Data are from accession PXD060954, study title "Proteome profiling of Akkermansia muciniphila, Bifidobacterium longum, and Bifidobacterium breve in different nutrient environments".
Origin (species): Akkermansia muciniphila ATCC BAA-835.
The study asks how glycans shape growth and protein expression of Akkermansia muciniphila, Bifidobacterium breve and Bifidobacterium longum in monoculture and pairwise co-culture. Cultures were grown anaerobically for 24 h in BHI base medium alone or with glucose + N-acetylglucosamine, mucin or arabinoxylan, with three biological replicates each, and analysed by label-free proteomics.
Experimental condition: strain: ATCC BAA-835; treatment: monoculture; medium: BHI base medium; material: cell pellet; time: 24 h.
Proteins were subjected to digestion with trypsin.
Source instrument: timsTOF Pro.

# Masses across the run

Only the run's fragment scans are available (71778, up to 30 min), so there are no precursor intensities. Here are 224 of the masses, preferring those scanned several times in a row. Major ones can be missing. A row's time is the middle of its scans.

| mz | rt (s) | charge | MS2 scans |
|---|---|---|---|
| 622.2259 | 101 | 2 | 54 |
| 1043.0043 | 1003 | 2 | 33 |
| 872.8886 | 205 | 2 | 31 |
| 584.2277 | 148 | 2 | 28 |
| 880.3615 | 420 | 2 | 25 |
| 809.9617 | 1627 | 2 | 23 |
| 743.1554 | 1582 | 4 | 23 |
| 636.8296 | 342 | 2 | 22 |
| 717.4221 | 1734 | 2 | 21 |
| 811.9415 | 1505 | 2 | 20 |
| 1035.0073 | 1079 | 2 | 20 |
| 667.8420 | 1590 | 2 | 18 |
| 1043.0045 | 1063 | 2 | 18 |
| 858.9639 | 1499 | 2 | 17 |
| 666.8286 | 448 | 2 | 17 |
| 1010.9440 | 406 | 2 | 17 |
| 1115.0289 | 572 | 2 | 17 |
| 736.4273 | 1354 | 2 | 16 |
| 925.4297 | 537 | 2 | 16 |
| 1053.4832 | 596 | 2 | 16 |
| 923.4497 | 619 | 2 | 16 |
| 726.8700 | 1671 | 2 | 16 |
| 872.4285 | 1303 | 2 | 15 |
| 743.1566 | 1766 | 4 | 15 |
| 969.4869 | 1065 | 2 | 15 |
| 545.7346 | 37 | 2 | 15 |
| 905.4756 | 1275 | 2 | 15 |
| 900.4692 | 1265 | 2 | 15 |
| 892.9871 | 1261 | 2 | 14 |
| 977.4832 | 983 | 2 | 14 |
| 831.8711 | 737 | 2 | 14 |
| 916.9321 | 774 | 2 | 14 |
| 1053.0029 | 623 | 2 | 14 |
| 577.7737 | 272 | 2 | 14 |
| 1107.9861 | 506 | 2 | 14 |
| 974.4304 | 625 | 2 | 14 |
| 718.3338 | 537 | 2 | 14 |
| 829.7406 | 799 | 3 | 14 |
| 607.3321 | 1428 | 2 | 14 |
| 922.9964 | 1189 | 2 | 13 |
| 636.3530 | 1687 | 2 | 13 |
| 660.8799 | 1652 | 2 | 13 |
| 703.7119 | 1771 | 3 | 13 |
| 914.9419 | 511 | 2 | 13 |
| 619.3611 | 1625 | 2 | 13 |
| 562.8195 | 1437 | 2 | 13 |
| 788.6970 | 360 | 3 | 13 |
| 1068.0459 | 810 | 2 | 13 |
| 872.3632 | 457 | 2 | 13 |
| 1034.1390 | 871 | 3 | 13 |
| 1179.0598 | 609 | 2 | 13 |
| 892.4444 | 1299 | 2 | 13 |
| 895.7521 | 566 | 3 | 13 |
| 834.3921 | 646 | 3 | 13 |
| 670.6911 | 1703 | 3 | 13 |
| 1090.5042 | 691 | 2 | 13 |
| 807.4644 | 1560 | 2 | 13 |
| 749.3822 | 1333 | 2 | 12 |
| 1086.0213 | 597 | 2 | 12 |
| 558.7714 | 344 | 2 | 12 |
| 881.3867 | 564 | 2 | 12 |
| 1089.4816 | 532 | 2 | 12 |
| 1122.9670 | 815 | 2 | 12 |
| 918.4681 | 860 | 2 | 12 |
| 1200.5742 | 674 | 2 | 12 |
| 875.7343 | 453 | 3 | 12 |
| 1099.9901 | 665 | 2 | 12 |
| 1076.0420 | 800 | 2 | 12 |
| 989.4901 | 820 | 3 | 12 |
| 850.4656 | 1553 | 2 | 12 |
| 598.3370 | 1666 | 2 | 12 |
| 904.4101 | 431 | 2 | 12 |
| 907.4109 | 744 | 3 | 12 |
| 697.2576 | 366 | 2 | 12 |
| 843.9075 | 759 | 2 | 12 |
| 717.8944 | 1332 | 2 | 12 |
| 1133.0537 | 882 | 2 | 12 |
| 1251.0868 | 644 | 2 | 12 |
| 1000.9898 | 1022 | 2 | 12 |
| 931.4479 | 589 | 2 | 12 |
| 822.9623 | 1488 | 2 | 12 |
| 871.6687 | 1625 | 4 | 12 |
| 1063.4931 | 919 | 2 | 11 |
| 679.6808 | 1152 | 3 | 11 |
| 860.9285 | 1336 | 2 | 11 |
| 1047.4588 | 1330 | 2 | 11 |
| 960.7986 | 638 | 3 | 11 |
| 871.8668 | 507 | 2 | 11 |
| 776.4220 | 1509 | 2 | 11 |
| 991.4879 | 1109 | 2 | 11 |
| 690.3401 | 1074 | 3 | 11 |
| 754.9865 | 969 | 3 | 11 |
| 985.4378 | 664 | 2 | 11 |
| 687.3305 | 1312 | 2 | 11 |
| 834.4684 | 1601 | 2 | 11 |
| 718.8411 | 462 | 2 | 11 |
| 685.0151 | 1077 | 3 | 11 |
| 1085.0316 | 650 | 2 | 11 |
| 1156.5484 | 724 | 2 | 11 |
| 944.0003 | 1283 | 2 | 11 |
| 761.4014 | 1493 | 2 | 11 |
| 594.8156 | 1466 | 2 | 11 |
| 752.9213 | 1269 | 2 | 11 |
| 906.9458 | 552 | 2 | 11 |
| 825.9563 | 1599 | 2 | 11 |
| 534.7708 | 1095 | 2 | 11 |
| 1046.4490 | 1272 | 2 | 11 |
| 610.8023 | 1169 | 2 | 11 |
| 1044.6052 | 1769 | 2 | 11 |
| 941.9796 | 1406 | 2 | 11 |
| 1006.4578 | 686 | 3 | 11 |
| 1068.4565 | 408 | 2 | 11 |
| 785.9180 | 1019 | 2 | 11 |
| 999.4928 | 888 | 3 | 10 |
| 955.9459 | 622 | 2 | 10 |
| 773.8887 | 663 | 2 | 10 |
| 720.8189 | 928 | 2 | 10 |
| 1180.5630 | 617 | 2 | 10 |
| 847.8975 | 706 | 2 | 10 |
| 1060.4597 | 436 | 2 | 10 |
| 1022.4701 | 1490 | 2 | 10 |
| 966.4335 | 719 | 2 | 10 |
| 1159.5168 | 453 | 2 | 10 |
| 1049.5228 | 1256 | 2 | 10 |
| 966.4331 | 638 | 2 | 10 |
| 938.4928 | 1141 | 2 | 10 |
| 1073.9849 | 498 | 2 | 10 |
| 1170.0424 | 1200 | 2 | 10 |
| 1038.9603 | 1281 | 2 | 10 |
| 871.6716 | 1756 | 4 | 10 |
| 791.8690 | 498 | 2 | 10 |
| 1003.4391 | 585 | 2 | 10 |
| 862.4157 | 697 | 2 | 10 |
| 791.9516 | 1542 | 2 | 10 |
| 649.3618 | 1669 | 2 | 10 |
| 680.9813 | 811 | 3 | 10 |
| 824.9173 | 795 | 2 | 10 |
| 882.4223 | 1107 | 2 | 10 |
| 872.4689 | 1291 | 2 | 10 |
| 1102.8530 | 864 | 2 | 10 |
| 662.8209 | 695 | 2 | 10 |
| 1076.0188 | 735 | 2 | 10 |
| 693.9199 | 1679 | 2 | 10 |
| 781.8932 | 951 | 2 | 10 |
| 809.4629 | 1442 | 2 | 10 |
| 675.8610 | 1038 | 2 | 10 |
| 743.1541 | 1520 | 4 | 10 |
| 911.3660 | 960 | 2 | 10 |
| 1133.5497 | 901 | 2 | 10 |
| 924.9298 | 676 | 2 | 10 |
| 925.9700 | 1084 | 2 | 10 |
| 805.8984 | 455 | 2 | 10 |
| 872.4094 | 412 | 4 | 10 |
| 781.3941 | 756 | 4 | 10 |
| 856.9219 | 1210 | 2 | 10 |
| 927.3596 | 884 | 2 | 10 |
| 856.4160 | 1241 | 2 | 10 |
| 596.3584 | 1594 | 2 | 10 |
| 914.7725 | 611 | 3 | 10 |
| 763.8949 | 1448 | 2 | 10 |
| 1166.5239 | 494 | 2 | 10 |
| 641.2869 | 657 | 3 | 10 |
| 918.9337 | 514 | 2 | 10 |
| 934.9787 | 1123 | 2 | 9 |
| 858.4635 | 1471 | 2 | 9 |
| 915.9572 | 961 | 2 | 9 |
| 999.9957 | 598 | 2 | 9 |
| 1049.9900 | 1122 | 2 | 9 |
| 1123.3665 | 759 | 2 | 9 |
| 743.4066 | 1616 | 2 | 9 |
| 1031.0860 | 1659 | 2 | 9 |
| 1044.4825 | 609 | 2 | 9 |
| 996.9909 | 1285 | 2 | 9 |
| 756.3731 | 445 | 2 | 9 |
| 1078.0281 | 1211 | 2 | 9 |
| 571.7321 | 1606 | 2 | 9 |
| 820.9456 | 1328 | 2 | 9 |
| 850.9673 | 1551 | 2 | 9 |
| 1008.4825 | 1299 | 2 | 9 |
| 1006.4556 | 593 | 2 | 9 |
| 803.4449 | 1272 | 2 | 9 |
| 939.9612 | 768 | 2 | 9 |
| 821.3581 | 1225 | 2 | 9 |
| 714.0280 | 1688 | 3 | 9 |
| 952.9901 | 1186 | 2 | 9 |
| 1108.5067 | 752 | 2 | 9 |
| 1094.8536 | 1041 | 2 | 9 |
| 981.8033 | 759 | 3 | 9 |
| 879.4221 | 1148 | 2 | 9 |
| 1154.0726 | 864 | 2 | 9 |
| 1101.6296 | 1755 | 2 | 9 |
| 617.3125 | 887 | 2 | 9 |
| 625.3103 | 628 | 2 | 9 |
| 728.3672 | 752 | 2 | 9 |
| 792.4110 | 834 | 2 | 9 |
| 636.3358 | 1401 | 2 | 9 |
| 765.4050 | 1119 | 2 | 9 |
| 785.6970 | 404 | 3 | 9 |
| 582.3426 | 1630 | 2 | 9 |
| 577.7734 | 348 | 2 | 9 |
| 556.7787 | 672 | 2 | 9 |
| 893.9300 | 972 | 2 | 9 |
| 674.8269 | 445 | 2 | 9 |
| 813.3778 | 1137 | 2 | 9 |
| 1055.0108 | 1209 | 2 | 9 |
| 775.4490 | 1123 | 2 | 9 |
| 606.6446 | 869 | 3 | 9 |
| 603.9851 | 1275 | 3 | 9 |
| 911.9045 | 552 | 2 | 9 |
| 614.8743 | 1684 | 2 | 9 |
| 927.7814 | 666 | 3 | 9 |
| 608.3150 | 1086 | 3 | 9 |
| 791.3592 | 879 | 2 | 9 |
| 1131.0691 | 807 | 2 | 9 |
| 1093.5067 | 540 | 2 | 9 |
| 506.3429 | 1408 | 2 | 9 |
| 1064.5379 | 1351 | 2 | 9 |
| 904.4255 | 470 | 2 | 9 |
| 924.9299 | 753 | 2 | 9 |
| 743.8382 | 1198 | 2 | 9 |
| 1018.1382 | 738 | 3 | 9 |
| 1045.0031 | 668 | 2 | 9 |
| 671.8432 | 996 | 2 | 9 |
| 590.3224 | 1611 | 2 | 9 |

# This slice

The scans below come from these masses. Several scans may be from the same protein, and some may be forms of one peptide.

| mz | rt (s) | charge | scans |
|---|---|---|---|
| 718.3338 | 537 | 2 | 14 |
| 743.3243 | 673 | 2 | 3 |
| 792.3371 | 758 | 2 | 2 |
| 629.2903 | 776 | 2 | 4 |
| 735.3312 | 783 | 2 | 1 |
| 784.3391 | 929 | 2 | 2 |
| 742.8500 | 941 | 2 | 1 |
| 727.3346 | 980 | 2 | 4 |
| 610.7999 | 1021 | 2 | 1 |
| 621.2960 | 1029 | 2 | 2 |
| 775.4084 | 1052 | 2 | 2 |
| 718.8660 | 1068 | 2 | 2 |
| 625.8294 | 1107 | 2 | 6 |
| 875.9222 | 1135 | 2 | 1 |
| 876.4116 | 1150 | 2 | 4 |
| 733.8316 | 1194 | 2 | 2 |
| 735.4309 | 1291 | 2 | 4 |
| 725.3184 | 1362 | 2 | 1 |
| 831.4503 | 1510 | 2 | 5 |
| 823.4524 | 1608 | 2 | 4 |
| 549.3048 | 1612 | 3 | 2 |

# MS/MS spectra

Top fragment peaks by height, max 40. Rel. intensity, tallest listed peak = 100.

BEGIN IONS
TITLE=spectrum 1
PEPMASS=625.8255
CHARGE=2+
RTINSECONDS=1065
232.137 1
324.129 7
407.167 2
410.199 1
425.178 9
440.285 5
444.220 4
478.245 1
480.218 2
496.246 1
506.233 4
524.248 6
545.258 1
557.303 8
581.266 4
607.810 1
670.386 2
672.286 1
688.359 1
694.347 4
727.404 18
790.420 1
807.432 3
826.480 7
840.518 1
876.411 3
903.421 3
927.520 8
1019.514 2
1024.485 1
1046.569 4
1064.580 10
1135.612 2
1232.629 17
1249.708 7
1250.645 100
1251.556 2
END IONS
Best match: DAHTVGILPDGR (prob. 0.99)
Source protein: 3-isopropylmalate dehydratase large subunit (leuC, B2UPW8)
Marked peaks: 232.137: y2; 324.129: b3; 407.167: b4-H2O; 425.178: b4; 444.220: y4; 496.246: a5; 506.233: b5-H2O; 524.248: b5; 557.303: y5; 581.266: b6; 670.386: y6; 694.347: b7; 727.404: y7; 807.432: b8; 826.480: y8; 927.520: y9; 1019.514: b10; 1046.569: y10-H2O; 1064.580: y10; 1135.612: y11; 1250.645: parent

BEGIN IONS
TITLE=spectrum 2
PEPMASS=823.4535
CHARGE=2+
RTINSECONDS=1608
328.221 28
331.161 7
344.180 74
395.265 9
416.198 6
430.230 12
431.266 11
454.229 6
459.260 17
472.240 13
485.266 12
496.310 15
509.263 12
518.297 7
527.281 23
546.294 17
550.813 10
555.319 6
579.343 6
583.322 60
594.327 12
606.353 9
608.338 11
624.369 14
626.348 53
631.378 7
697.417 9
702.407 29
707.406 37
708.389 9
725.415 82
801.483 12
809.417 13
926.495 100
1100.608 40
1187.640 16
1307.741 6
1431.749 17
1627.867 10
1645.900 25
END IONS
Best match: TLLMSPAMVAAAALTGK (prob. 0.90)
Source protein: 3-isopropylmalate dehydratase large subunit (leuC, B2UPW8)
Marked peaks: 328.221: b3; 431.266: a4; 459.260: b4; 518.297: a5; 546.294: b5; 550.813: y12++; 594.327: y13++; 631.378: y7; 702.407: y8; 801.483: y9; 926.495: b9-H2O; 1100.608: y12; 1187.640: y13; 1431.749: y15; 1645.900: parent

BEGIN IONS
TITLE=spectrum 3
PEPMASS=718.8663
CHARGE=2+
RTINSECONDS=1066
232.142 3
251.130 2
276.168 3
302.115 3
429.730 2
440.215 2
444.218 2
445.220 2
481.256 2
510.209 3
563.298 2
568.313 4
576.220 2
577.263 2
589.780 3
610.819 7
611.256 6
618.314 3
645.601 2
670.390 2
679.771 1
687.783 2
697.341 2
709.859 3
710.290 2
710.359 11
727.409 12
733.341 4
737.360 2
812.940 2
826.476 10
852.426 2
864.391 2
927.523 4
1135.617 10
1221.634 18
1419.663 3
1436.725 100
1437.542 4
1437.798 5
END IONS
Relative to scan 1, this peptide measures about 186.08 Da heavier. Recurring here: scan 1's y2, y4, y6, y7, y8, y9 and y11. Moved by the same mass: scan 1's b3 to 510.209 (b4 here), b4 to 611.256 (b5 here).
Best match: WDAHTVGILPDGR (prob. 0.99)
Source protein: 3-isopropylmalate dehydratase large subunit (leuC, B2UPW8)
Marked peaks: 232.142: y2; 302.115: b2; 444.218: y4; 510.209: b4; 568.313: y11++; 611.256: b5; 670.390: y6; 709.859: parent-H2O++; 710.359: parent-NH3++; 727.409: y7; 826.476: y8; 927.523: y9; 1135.617: y11; 1436.725: parent

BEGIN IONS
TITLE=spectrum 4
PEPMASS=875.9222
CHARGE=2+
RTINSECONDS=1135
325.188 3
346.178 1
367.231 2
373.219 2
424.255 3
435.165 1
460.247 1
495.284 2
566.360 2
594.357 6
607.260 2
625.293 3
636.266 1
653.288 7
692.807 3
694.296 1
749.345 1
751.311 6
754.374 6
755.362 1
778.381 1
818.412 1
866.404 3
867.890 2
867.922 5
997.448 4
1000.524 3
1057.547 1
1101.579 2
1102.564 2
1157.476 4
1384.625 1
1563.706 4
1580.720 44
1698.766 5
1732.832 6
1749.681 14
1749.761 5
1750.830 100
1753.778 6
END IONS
Best match: GLPVQVC[+57.0215]FVGSC[+57.0215]TNGR (prob. 0.99)
Source protein: 3-isopropylmalate dehydratase large subunit (leuC, B2UPW8)
Marked peaks: 325.188: PVQ internal; 346.178: y3; 367.231: b4; 424.255: PVQV internal; 495.284: b5; 566.360: a6; 594.357: b6; 607.260: y5; 692.807: y12++; 694.296: y6; 751.311: y7; 997.448: y9; 1000.524: b9; 1057.547: b10; 1157.476: y10; 1563.706: y14-NH3; 1580.720: y14; 1750.830: parent

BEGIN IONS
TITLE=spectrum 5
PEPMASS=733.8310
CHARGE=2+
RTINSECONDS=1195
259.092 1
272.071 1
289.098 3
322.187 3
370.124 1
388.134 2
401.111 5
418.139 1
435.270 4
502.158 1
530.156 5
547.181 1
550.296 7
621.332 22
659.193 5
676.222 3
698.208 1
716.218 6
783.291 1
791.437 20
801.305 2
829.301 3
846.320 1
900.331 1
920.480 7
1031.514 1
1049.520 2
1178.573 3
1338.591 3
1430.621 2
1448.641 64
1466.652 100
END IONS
Best match: QC[+57.0215]EEEGIADIFR (prob. 0.99)
Source protein: 3-isopropylmalate dehydratase large subunit (leuC, B2UPW8)
Marked peaks: 272.071: b2-NH3; 289.098: b2; 322.187: y2; 370.124: EEE-H2O internal; 388.134: EEE internal; 401.111: b3-NH3; 418.139: b3; 435.270: y3; 530.156: b4-NH3; 547.181: b4; 550.296: y4; 621.332: y5; 659.193: b5-NH3; 676.222: b5; 716.218: b6-NH3; 791.437: y7; 829.301: b7-NH3; 846.320: b7; 900.331: b8-NH3; 920.480: y8; 1031.514: y9-H2O; 1049.520: y9; 1178.573: y10; 1338.591: y11; 1466.652: parent

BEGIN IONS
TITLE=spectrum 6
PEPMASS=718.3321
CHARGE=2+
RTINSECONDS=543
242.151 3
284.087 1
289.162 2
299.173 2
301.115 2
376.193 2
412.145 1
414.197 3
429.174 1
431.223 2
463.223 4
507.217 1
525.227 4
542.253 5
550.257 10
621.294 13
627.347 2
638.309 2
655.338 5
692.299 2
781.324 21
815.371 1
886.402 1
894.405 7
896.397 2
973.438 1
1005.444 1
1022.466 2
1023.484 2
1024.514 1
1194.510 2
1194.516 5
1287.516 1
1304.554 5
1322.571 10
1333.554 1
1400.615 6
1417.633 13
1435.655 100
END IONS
Best match: LQGDQLC[+57.0215]ASSSNR (prob. 0.99)
Source protein: 3-isopropylmalate dehydratase large subunit (leuC, B2UPW8)
Marked peaks: 242.151: b2; 289.162: y2; 299.173: b3; 301.115: QGD internal; 376.193: y3; 414.197: b4; 429.174: QGDQ internal; 463.223: y4; 525.227: b5-NH3; 542.253: b5; 550.257: y5; 621.294: y6; 627.347: a6; 638.309: b6-NH3; 655.338: b6; 781.324: y7; 815.371: b7; 886.402: b8; 894.405: y8; 973.438: b9; 1005.444: y9-NH3; 1022.466: y9; 1194.516: y11; 1304.554: y12-H2O; 1322.571: y12; 1435.655: parent

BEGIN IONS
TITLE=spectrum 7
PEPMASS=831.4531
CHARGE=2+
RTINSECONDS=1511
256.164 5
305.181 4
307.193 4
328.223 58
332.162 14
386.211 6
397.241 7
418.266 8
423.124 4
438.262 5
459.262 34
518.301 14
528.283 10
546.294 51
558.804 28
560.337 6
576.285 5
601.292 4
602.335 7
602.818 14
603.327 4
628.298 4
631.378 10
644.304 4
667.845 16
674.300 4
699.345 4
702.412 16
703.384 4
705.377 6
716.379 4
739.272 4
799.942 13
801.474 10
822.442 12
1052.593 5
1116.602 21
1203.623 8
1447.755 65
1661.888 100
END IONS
Relative to scan 2, this peptide measures about 16.00 Da heavier. The peaks in common include that scan's b3, b4, b5, y7, y8 and y9. Shifted by that mass, divided by the ion's charge: that scan's y12 to 1116.602, y12++ to 558.804, y13 to 1203.623, y15 to 1447.755.
Best match: TLLMSPAM[+15.9949]VAAAALTGK (prob. 0.99)
Source protein: 3-isopropylmalate dehydratase large subunit (leuC, B2UPW8)
Marked peaks: 256.164: AAL internal; 305.181: y3; 328.223: b3; 332.162: LMS internal; 418.266: y4; 459.262: b4; 518.301: a5; 528.283: b5-H2O; 546.294: b5; 558.804: y12++; 560.337: y6; 631.378: y7; 667.845: y14++; 702.412: y8; 801.474: y9; 822.442: parent-H2O++; 1116.602: y12; 1203.623: y13; 1447.755: y15; 1661.888: parent

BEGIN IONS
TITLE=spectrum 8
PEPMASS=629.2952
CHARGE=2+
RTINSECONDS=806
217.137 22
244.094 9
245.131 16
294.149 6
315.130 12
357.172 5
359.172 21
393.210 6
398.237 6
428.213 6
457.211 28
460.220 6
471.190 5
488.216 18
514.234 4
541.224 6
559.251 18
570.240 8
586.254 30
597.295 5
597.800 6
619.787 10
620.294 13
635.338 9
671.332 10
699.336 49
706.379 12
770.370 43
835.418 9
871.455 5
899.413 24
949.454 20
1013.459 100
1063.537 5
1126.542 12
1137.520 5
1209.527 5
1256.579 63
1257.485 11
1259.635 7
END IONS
Best match: MINEALEYM[+15.9949]K (prob. 0.99)
Source protein: 3-isopropylmalate dehydratase large subunit (leuC, B2UPW8)
Marked peaks: 217.137: a2; 244.094: NE internal; 245.131: b2; 294.149: y2; 315.130: NEA internal; 359.172: b3; 393.210: y3-CH4SO; 428.213: INEA internal; 457.211: y3; 460.220: a4; 471.190: b4-NH3; 488.216: b4; 559.251: b5; 586.254: y4; 597.295: parent-CH4SO++; 597.800: parent-CH4SO++ M+1; 620.294: parent-H2O++; 635.338: y5-CH4SO; 699.336: y5; 706.379: y6-CH4SO; 770.370: y6; 835.418: y7-CH4SO; 899.413: y7; 949.454: y8-CH4SO; 1013.459: y8; 1126.542: y9

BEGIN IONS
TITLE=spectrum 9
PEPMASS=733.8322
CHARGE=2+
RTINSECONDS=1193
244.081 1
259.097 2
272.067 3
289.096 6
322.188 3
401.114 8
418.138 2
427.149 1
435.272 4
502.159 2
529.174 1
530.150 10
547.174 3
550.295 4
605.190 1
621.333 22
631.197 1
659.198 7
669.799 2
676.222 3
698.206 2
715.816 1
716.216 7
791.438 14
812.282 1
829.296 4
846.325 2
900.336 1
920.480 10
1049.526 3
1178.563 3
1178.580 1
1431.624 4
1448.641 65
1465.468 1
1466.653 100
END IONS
Same precursor as scan 5 and at about the same time. Recurring here: that scan's y2, y3, y4, y5, y7, y8, y9 and y10.
Best match: QC[+57.0215]EEEGIADIFR (prob. 0.99)
Source protein: 3-isopropylmalate dehydratase large subunit (leuC, B2UPW8)
Marked peaks: 272.067: b2-NH3; 289.096: b2; 322.188: y2; 401.114: b3-NH3; 418.138: b3; 435.272: y3; 529.174: b4-H2O; 530.150: b4-NH3; 547.174: b4; 550.295: y4; 621.333: y5; 659.198: b5-NH3; 669.799: y11++; 676.222: b5; 716.216: b6-NH3; 791.438: y7; 829.296: b7-NH3; 846.325: b7; 900.336: b8-NH3; 920.480: y8; 1049.526: y9; 1178.563: y10; 1466.653: parent

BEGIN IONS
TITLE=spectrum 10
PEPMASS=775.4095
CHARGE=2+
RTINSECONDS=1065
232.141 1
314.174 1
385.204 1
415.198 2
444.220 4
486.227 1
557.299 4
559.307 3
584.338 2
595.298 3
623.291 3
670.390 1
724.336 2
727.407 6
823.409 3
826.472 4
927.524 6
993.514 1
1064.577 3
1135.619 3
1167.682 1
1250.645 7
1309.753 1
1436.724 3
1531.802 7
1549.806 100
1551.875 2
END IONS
Relative to scan 3, the neutral mass is about 113.09 Da heavier. The peaks in common include scan 3's y2, y4, y6, y7, y8, y9 and y11. Moved by the same mass: scan 3's b2 to 415.198 (b3 here), b4 to 623.291 (b5 here), b5 to 724.336 (b6 here).
Best match: IWDAHTVGILPDGR (prob. 0.99)
Source protein: 3-isopropylmalate dehydratase large subunit (leuC, B2UPW8)
Marked peaks: 232.141: y2; 415.198: b3; 444.220: y4; 486.227: b4; 557.299: y5; 559.307: y11-H2O++; 595.298: a5; 623.291: b5; 670.390: y6; 724.336: b6; 727.407: y7; 823.409: b7; 826.472: y8; 927.524: y9; 993.514: b9; 1064.577: y10; 1135.619: y11; 1250.645: y12; 1436.724: y13; 1549.806: parent

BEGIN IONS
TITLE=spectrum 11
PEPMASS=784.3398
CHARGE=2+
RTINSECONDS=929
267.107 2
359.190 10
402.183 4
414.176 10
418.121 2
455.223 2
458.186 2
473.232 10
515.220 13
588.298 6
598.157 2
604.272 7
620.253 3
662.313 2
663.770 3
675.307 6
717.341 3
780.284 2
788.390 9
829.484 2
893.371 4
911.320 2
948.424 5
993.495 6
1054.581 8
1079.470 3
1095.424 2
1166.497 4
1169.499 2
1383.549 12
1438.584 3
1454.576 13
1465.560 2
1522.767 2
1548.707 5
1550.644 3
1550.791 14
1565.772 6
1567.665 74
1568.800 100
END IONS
Best match: LAGC[+57.0215]SMC[+57.0215]LAMNPDK (prob. 0.99)
Source protein: 3-isopropylmalate dehydratase large subunit (leuC, B2UPW8)
Marked peaks: 359.190: y3; 402.183: b4; 414.176: AMNP internal; 455.223: y4-H2O; 473.232: y4; 604.272: y5; 620.253: b6; 663.770: y11++; 675.307: y6; 780.284: b7; 788.390: y7; 893.371: b8; 948.424: y8; 1079.470: y9; 1095.424: b10; 1166.497: y10; 1383.549: y12; 1454.576: y13; 1567.665: parent

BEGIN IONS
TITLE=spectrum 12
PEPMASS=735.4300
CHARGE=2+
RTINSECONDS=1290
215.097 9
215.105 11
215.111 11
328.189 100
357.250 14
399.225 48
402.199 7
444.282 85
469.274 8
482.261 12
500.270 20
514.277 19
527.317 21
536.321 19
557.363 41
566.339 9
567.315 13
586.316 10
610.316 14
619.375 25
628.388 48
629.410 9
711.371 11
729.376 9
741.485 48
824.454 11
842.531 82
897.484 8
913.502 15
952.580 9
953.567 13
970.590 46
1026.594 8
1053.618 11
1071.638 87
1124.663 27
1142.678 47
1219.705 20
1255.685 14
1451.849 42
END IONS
Best match: DVLATQTLALSPLK (prob. 0.99)
Source protein: 3-isopropylmalate dehydratase large subunit (leuC, B2UPW8)
Marked peaks: 215.105: b2; 328.189: b3; 357.250: y3; 399.225: b4; 402.199: ATQT internal; 444.282: y4; 482.261: b5-H2O; 500.270: b5; 527.317: y10-H2O++; 536.321: y10++; 557.363: y5; 610.316: b6-H2O; 619.375: y12-H2O++; 628.388: y12++; 711.371: b7-H2O; 729.376: b7; 741.485: y7; 824.454: b8-H2O; 842.531: y8; 913.502: b9; 952.580: y9-H2O; 953.567: y9-NH3; 970.590: y9; 1026.594: b10; 1053.618: y10-H2O; 1071.638: y10; 1124.663: y11-H2O; 1142.678: y11

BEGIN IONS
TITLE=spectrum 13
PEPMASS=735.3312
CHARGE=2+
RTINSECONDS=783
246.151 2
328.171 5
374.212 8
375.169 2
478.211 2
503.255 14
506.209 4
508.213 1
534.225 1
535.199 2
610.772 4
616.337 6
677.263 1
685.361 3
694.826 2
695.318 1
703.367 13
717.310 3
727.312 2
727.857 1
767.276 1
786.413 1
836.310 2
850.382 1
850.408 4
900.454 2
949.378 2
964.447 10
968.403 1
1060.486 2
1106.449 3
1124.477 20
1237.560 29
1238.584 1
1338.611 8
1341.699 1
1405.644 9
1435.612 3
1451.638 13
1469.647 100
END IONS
Best match: MTLC[+57.0215]NM[+15.9949]SIEGAAR (prob. 0.99)
Source protein: 3-isopropylmalate dehydratase large subunit (leuC, B2UPW8)
Marked peaks: 328.171: b3-H2O; 374.212: y4; 375.169: TLC[+57.0215] internal; 478.211: a4; 503.255: y5; 506.209: b4; 535.199: LC[+57.0215]NM[+15.9949] internal; 610.772: y11-NH3++; 616.337: y6; 685.361: y7-H2O; 703.367: y7; 767.276: b6; 836.310: b7-H2O; 850.408: y8; 900.454: y9-CH4SO; 949.378: b8-H2O; 964.447: y9; 1060.486: y10-CH4SO; 1124.477: y10; 1237.560: y11; 1338.611: y12; 1469.647: parent

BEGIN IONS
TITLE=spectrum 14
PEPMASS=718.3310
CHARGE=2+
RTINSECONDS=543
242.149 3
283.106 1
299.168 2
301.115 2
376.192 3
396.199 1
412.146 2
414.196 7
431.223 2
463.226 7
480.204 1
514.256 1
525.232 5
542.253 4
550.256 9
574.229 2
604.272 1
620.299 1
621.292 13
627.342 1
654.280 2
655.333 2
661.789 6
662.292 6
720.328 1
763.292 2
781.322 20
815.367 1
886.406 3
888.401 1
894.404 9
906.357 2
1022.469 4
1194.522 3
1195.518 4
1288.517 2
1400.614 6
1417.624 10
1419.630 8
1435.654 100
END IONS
Same precursor as scan 6 and at about the same time. The peaks in common include that scan's y3, y4, y5, y6, y7, y8, y9 and y11.
Best match: LQGDQLC[+57.0215]ASSSNR (prob. 0.99)
Source protein: 3-isopropylmalate dehydratase large subunit (leuC, B2UPW8)
Marked peaks: 242.149: b2; 299.168: b3; 301.115: QGD internal; 376.192: y3; 414.196: b4; 463.226: y4; 514.256: a5; 525.232: b5-NH3; 542.253: b5; 550.256: y5; 604.272: y6-NH3; 621.292: y6; 627.342: a6; 655.333: b6; 661.789: y12++; 662.292: y12++ M+1; 781.322: y7; 815.367: b7; 886.406: b8; 894.404: y8; 1022.469: y9; 1194.522: y11; 1195.518: y11 M+1; 1435.654: parent

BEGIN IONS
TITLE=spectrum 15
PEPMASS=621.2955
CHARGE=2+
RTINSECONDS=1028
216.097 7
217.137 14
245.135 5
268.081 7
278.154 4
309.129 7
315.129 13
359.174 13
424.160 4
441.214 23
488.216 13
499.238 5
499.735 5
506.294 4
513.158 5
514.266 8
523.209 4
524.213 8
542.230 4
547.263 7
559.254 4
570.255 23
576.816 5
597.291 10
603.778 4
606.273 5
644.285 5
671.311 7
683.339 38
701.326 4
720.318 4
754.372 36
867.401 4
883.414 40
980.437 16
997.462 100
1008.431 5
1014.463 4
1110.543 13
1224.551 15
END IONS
Relative to scan 8, the neutral mass is about 16.00 Da lighter. Recurring here: scan 8's b2, b3, b4 and b5. Shifted by that mass: scan 8's y2 to 278.154, y3 to 441.214, y4 to 570.255, y5 to 683.339, y6 to 754.372.
Best match: MINEALEYMK (prob. 0.99)
Source protein: 3-isopropylmalate dehydratase large subunit (leuC, B2UPW8)
Marked peaks: 217.137: a2; 245.135: b2; 278.154: y2; 315.129: NEA internal; 359.174: b3; 441.214: y3; 488.216: b4; 499.238: y8++; 542.230: b5-NH3; 547.263: y9-NH3++; 559.254: b5; 570.255: y4; 683.339: y5; 754.372: y6; 883.414: y7; 980.437: y8-NH3; 997.462: y8; 1110.543: y9

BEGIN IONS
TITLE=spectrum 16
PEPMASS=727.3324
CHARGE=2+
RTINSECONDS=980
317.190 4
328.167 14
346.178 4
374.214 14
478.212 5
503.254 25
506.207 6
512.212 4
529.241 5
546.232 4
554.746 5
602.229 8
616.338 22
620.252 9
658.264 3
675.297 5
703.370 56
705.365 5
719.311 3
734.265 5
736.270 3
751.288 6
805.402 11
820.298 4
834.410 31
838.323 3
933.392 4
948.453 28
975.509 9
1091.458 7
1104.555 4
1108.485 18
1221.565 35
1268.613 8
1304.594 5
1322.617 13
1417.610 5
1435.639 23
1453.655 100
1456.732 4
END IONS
Relative to scan 13, the neutral mass is about 16.00 Da lighter. Recurring here: scan 13's b4, y4, y5, y6 and y7. Moved by the same mass: that scan's b6 to 751.288, y8 to 834.410, y9 to 948.453, y10 to 1108.485, y11 to 1221.565.
Best match: MTLC[+57.0215]NMSIEGAAR (prob. 0.99)
Source protein: 3-isopropylmalate dehydratase large subunit (leuC, B2UPW8)
Marked peaks: 317.190: y3; 328.167: b3-H2O; 346.178: b3; 374.214: y4; 478.212: a4; 503.254: y5; 506.207: b4; 546.232: y10-NH3++; 554.746: y10++; 616.338: y6; 620.252: b5; 703.370: y7; 734.265: b6-NH3; 751.288: b6; 834.410: y8; 838.323: b7; 933.392: b8-H2O; 948.453: y9; 1091.458: y10-NH3; 1108.485: y10; 1221.565: y11; 1304.594: y12-H2O; 1322.617: y12; 1453.655: parent

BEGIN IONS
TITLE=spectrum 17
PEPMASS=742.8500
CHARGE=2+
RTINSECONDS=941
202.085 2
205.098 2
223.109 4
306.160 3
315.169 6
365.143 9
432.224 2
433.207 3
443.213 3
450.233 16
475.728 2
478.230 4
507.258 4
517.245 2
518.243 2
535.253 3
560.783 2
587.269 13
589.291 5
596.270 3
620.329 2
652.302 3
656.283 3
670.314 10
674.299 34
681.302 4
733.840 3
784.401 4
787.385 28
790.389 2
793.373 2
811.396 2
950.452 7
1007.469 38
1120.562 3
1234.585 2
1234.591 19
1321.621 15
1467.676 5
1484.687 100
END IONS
Best match: unidentified

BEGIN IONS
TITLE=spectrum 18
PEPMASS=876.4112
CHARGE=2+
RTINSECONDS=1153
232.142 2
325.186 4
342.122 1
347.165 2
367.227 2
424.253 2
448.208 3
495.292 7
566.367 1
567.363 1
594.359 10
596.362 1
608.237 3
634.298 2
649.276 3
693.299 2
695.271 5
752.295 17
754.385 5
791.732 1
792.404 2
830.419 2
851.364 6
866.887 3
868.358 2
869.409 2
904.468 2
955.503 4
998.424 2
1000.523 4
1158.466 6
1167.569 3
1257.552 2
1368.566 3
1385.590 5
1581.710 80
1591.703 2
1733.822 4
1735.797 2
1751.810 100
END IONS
Against scan 4, this peptide measures about 0.98 Da heavier. Recurring here: scan 4's b4, b5, b6 and b9. Shifted by that mass: that scan's y3 to 347.165, y5 to 608.237, y6 to 695.271, y7 to 752.295, y9 to 998.424.
Best match: GLPVQVC[+57.0215]FVGSC[+57.0215]TN[+0.9840]GR (prob. 0.98)
Source protein: 3-isopropylmalate dehydratase large subunit (leuC, B2UPW8)
Marked peaks: 232.142: y2; 325.186: PVQ internal; 347.165: y3; 367.227: b4; 424.253: PVQV internal; 448.208: y4; 495.292: b5; 566.367: a6; 594.359: b6; 608.237: y5; 693.299: y12++; 695.271: y6; 752.295: y7; 754.385: b7; 851.364: y8; 998.424: y9; 1000.523: b9; 1158.466: y10; 1257.552: y11; 1368.566: y12-NH3; 1385.590: y12; 1581.710: y14; 1751.810: parent

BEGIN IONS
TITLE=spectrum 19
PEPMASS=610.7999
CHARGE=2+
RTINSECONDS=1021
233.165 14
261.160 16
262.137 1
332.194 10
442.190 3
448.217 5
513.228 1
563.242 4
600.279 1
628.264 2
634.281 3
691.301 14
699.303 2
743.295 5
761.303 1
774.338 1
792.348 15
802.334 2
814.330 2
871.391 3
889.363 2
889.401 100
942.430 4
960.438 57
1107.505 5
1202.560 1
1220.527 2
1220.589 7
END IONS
Best match: LFAPTGADWDK (prob. 0.99)
Source protein: 3-isopropylmalate dehydratase large subunit (leuC, B2UPW8)
Marked peaks: 233.165: a2; 261.160: b2; 262.137: y2; 332.194: b3; 442.190: PTGAD internal; 448.217: y3; 563.242: y4; 634.281: y5; 691.301: y6; 774.338: y7-H2O; 792.348: y7; 871.391: y8-H2O; 889.401: y8; 942.430: y9-H2O; 960.438: y9; 1107.505: y10; 1220.589: parent

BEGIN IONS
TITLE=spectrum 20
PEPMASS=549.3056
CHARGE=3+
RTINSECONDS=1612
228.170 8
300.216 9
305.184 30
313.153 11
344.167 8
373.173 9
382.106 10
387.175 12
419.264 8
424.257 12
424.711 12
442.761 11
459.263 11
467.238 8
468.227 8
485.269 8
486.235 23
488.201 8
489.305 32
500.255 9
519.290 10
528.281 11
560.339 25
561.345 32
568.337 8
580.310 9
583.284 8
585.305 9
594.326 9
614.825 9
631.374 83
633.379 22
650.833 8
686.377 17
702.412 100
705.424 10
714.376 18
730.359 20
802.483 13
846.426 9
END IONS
Same neutral mass as scan 2, in a different charge state and at about the same time. Recurring here: scan 2's b4, y7, y8 and y13++.
Best match: TLLMSPAMVAAAALTGK (prob. 0.90)
Source protein: 3-isopropylmalate dehydratase large subunit (leuC, B2UPW8)
Marked peaks: 305.184: y3; 459.263: b4; 489.305: y5; 528.281: b5-H2O; 560.339: y6; 594.326: y13++; 631.374: y7; 650.833: y14-H2O++; 702.412: y8; 714.376: b7

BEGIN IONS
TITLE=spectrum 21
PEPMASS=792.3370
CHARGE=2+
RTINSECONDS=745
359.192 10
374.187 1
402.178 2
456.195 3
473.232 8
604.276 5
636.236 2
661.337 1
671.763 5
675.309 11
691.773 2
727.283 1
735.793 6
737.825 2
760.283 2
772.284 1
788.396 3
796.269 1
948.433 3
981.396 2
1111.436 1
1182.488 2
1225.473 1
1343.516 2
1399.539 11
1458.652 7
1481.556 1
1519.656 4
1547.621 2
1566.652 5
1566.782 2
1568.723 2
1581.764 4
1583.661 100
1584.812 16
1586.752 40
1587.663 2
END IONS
Against scan 11, the neutral mass is about 15.99 Da heavier. Recurring here: scan 11's b4, y3, y4, y5, y6 and y7. Moved by the same mass, divided by the ion's charge: that scan's b7 to 796.269, b10 to 1111.436, y10 to 1182.488, y11++ to 671.763, y12 to 1399.539.
Best match: LAGC[+57.0215]SM[+15.9949]C[+57.0215]LAMNPDK (prob. 0.99)
Source protein: 3-isopropylmalate dehydratase large subunit (leuC, B2UPW8)
Marked peaks: 359.192: y3; 402.178: b4; 473.232: y4; 604.276: y5; 671.763: y11++; 675.309: y6; 727.283: y13-NH3++; 735.793: y13++; 788.396: y7; 796.269: b7; 1111.436: b10; 1182.488: y10; 1225.473: b11; 1399.539: y12; 1583.661: parent

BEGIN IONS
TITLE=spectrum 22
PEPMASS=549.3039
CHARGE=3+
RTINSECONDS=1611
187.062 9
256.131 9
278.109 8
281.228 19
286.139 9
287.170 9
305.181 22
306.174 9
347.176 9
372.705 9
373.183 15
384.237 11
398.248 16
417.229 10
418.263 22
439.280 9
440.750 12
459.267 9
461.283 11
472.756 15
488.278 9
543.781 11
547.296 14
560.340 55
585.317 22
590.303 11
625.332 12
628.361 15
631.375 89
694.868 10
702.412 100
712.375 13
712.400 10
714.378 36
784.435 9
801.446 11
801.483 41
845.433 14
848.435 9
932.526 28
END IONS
The same neutral mass as scan 2, in a different charge state and at about the same time. Recurring here: that scan's b4, y7, y8 and y9.
Best match: TLLMSPAMVAAAALTGK (prob. 0.99)
Source protein: 3-isopropylmalate dehydratase large subunit (leuC, B2UPW8)
Marked peaks: 287.170: y3-H2O; 305.181: y3; 418.263: y4; 459.267: b4; 560.340: y6; 585.317: y13-H2O++; 625.332: b6-H2O; 631.375: y7; 702.412: y8; 714.378: b7; 801.483: y9; 845.433: b8; 932.526: y10

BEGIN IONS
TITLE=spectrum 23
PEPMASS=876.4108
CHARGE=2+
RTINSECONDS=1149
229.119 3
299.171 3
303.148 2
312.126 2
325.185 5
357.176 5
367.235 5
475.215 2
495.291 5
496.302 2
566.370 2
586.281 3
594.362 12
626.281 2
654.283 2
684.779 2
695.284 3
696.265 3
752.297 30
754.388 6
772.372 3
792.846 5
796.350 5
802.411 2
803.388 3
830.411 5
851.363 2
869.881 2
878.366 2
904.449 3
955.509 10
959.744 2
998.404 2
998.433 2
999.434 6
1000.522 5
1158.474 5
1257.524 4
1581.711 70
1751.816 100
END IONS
The same precursor as scan 18 and at about the same time. The peaks in common include that scan's b9, y6, y7, y8, y9, y10, y11 and y14.
Best match: GLPVQVC[+57.0215]FVGSC[+57.0215]TN[+0.9840]GR (prob. 0.85) or something else (prob. 0.15)
Source protein: 3-isopropylmalate dehydratase large subunit (leuC, B2UPW8)
Marked peaks: 325.185: PVQ internal; 367.235: b4; 495.291: b5; 594.362: b6; 684.779: y12-NH3++; 695.284: y6; 752.297: y7; 754.388: b7; 851.363: y8; 998.433: y9; 1000.522: b9; 1158.474: y10; 1257.524: y11; 1581.711: y14; 1751.816: parent

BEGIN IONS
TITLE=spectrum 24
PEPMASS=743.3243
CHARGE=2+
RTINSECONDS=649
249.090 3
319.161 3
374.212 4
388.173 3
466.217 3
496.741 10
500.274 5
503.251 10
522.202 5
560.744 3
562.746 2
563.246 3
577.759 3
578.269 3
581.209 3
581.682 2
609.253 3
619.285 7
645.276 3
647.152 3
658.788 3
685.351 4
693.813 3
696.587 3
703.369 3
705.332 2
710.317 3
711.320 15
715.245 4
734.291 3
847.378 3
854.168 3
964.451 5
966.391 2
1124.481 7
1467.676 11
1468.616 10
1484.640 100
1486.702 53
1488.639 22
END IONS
Compared with scan 13, this peptide measures about 15.99 Da heavier. The peaks in common include scan 13's y4, y5, y7, y9 and y10. Shifted by that mass: that scan's b4 to 522.202.
Best match: M[+15.9949]TLC[+57.0215]NM[+15.9949]SIEGAAR (prob. 0.99)
Source protein: 3-isopropylmalate dehydratase large subunit (leuC, B2UPW8)
Marked peaks: 249.090: b2; 374.212: y4; 503.251: y5; 522.202: b4; 562.746: y10++; 563.246: y10++ M+1; 619.285: y11++; 685.351: y7-H2O; 703.369: y7; 964.451: y9; 1124.481: y10

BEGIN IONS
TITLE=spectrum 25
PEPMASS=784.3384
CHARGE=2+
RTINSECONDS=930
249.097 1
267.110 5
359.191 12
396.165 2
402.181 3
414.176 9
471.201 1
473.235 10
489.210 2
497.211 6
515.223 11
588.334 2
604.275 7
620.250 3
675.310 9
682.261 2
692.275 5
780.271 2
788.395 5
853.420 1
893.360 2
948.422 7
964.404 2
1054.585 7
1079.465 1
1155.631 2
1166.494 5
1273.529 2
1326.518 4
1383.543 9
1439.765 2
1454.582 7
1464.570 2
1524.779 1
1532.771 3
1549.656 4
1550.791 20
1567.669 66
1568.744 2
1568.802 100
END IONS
The same precursor as scan 11 and at about the same time. The peaks in common include that scan's y5, y6, y7, y8, y9, y10, y12 and y13.
Best match: LAGC[+57.0215]SMC[+57.0215]LAMNPDK (prob. 0.99)
Source protein: 3-isopropylmalate dehydratase large subunit (leuC, B2UPW8)
Marked peaks: 359.191: y3; 402.181: b4; 471.201: b5-H2O; 473.235: y4; 489.210: b5; 604.275: y5; 620.250: b6; 675.310: y6; 692.275: y12++; 780.271: b7; 788.395: y7; 893.360: b8; 948.422: y8; 964.404: b9; 1079.465: y9; 1166.494: y10; 1326.518: y11; 1383.543: y12; 1454.582: y13; 1567.669: parent
Probably co-isolated: EHFTPGAIQLNDVK (2+, m/z 784.91): 267.110: b2; 414.176: b3; 515.223: b4; 588.334: y5; 853.420: b8; 1054.585: y10; 1155.631: y11; 1439.765: y13

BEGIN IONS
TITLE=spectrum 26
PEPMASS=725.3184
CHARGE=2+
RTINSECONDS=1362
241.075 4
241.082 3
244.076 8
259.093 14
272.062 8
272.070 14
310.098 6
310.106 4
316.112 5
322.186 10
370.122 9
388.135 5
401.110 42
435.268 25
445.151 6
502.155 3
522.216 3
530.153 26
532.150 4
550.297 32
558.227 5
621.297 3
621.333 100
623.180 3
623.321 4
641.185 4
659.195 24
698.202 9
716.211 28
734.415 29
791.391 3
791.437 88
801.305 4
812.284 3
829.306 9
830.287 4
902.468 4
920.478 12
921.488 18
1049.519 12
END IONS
Compared with scan 5, the neutral mass is about 17.03 Da lighter. The peaks in common include that scan's y2, y3, y4, y5, y7, y8 and y9. Shifted by that mass: that scan's b2 to 272.070, b3 to 401.110, b4 to 530.153, b5 to 659.195, b7 to 829.306.
Best match: [-17.0265]-QC[+57.0215]EEEGIADIFR (prob. 0.99)
Source protein: 3-isopropylmalate dehydratase large subunit (leuC, B2UPW8)
Marked peaks: 241.082: EE-H2O internal; 244.076: a2; 259.093: EE internal; 272.070: b2; 316.112: EEG internal; 322.186: y2; 370.122: EEE-H2O internal; 388.135: EEE internal; 401.110: b3; 435.268: y3; 445.151: EEEG internal; 502.155: a4; 530.153: b4; 550.297: y4; 621.333: y5; 641.185: b5-H2O; 659.195: b5; 698.202: b6-H2O; 716.211: b6; 734.415: y6; 791.437: y7; 801.305: a7; 829.306: b7; 902.468: y8-H2O; 920.478: y8; 1049.519: y9

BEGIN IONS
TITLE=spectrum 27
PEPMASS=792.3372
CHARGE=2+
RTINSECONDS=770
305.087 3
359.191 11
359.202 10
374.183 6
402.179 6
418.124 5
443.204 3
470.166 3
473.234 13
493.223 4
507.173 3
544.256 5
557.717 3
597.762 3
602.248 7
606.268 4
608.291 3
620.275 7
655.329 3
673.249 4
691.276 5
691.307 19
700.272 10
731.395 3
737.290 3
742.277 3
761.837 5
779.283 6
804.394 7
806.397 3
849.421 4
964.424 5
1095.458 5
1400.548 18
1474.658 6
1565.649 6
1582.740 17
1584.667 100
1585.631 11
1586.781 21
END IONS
Same precursor as scan 21 and at about the same time. A modification may sit on another residue here, which would move the fragments between the two sites. Recurring here: scan 21's b4, y3 and y4.
Best match: LAGC[+57.0215]SMC[+57.0215]LAM[+15.9949]NPDK (prob. 0.99)
Source protein: 3-isopropylmalate dehydratase large subunit (leuC, B2UPW8)
Marked peaks: 359.191: y3; 374.183: a4; 402.179: b4; 473.234: y4; 602.248: b6-H2O; 620.275: y5; 691.276: y12-H2O++; 691.307: y6; 700.272: y12++; 804.394: y7; 1095.458: y9

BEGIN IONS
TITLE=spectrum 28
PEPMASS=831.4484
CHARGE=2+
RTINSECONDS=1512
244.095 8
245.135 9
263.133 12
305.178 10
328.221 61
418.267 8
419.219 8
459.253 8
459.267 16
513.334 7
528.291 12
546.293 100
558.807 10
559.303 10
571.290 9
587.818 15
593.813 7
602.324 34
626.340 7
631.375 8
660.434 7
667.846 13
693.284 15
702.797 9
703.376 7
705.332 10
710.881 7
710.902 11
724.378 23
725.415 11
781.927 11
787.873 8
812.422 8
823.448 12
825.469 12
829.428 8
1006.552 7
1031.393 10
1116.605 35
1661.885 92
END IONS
Same precursor as scan 7 and at about the same time. Shared peaks include scan 7's b4, b5, y3, y4, y7, y12, y12++ and y14++.
Best match: TLLMSPAM[+15.9949]VAAAALTGK (prob. 0.90)
Source protein: 3-isopropylmalate dehydratase large subunit (leuC, B2UPW8)
Marked peaks: 305.178: y3; 328.221: b3; 418.267: y4; 459.267: b4; 528.291: b5-H2O; 546.293: b5; 558.807: y12++; 593.813: y13-NH3++; 602.324: y13++; 631.375: y7; 667.846: y14++; 724.378: y15++; 1116.605: y12; 1661.885: parent

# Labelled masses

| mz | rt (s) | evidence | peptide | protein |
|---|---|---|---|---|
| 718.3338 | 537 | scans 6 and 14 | LQGDQLC[+57.0215]ASSSNR | leuC |
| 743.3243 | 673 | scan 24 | M[+15.9949]TLC[+57.0215]NM[+15.9949]SIEGAAR | leuC |
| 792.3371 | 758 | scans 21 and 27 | LAGC[+57.0215]SM[+15.9949]C[+57.0215]LAMNPDK | leuC |
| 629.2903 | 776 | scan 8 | MINEALEYM[+15.9949]K | leuC |
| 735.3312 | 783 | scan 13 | MTLC[+57.0215]NM[+15.9949]SIEGAAR | leuC |
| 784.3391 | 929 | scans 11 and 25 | LAGC[+57.0215]SMC[+57.0215]LAMNPDK | leuC |
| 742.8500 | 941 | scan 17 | not assigned | - |
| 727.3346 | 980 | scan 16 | MTLC[+57.0215]NMSIEGAAR | leuC |
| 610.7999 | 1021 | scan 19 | LFAPTGADWDK | leuC |
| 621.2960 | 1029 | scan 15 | MINEALEYMK | leuC |
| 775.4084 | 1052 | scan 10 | IWDAHTVGILPDGR | leuC |
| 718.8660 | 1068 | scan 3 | WDAHTVGILPDGR | leuC |
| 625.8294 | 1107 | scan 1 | DAHTVGILPDGR | leuC |
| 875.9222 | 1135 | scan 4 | GLPVQVC[+57.0215]FVGSC[+57.0215]TNGR | leuC |
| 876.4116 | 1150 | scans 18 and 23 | GLPVQVC[+57.0215]FVGSC[+57.0215]TN[+0.9840]GR | leuC |
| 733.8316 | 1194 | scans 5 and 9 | QC[+57.0215]EEEGIADIFR | leuC |
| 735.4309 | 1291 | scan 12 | DVLATQTLALSPLK | leuC |
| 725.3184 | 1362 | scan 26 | [-17.0265]-QC[+57.0215]EEEGIADIFR | leuC |
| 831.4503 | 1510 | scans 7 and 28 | TLLMSPAM[+15.9949]VAAAALTGK | leuC |
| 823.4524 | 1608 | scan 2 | TLLMSPAMVAAAALTGK | leuC |
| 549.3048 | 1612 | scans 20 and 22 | TLLMSPAMVAAAALTGK | leuC |

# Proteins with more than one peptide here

- Scans 1, 2, 3, 4, 5, 6, 7, 8, 9, 10, 11, 12, 13, 14, 15, 16, 18, 19, 20, 21, 22, 23, 24, 25, 26, 27 and 28: 12 peptides of 3-isopropylmalate dehydratase large subunit (leuC, B2UPW8). These scans cover residues 9-22, 151-164, 217-229, 247-257, 318-327, 336-351, 385-396, 404-430 and 443-459 of its 470 residues.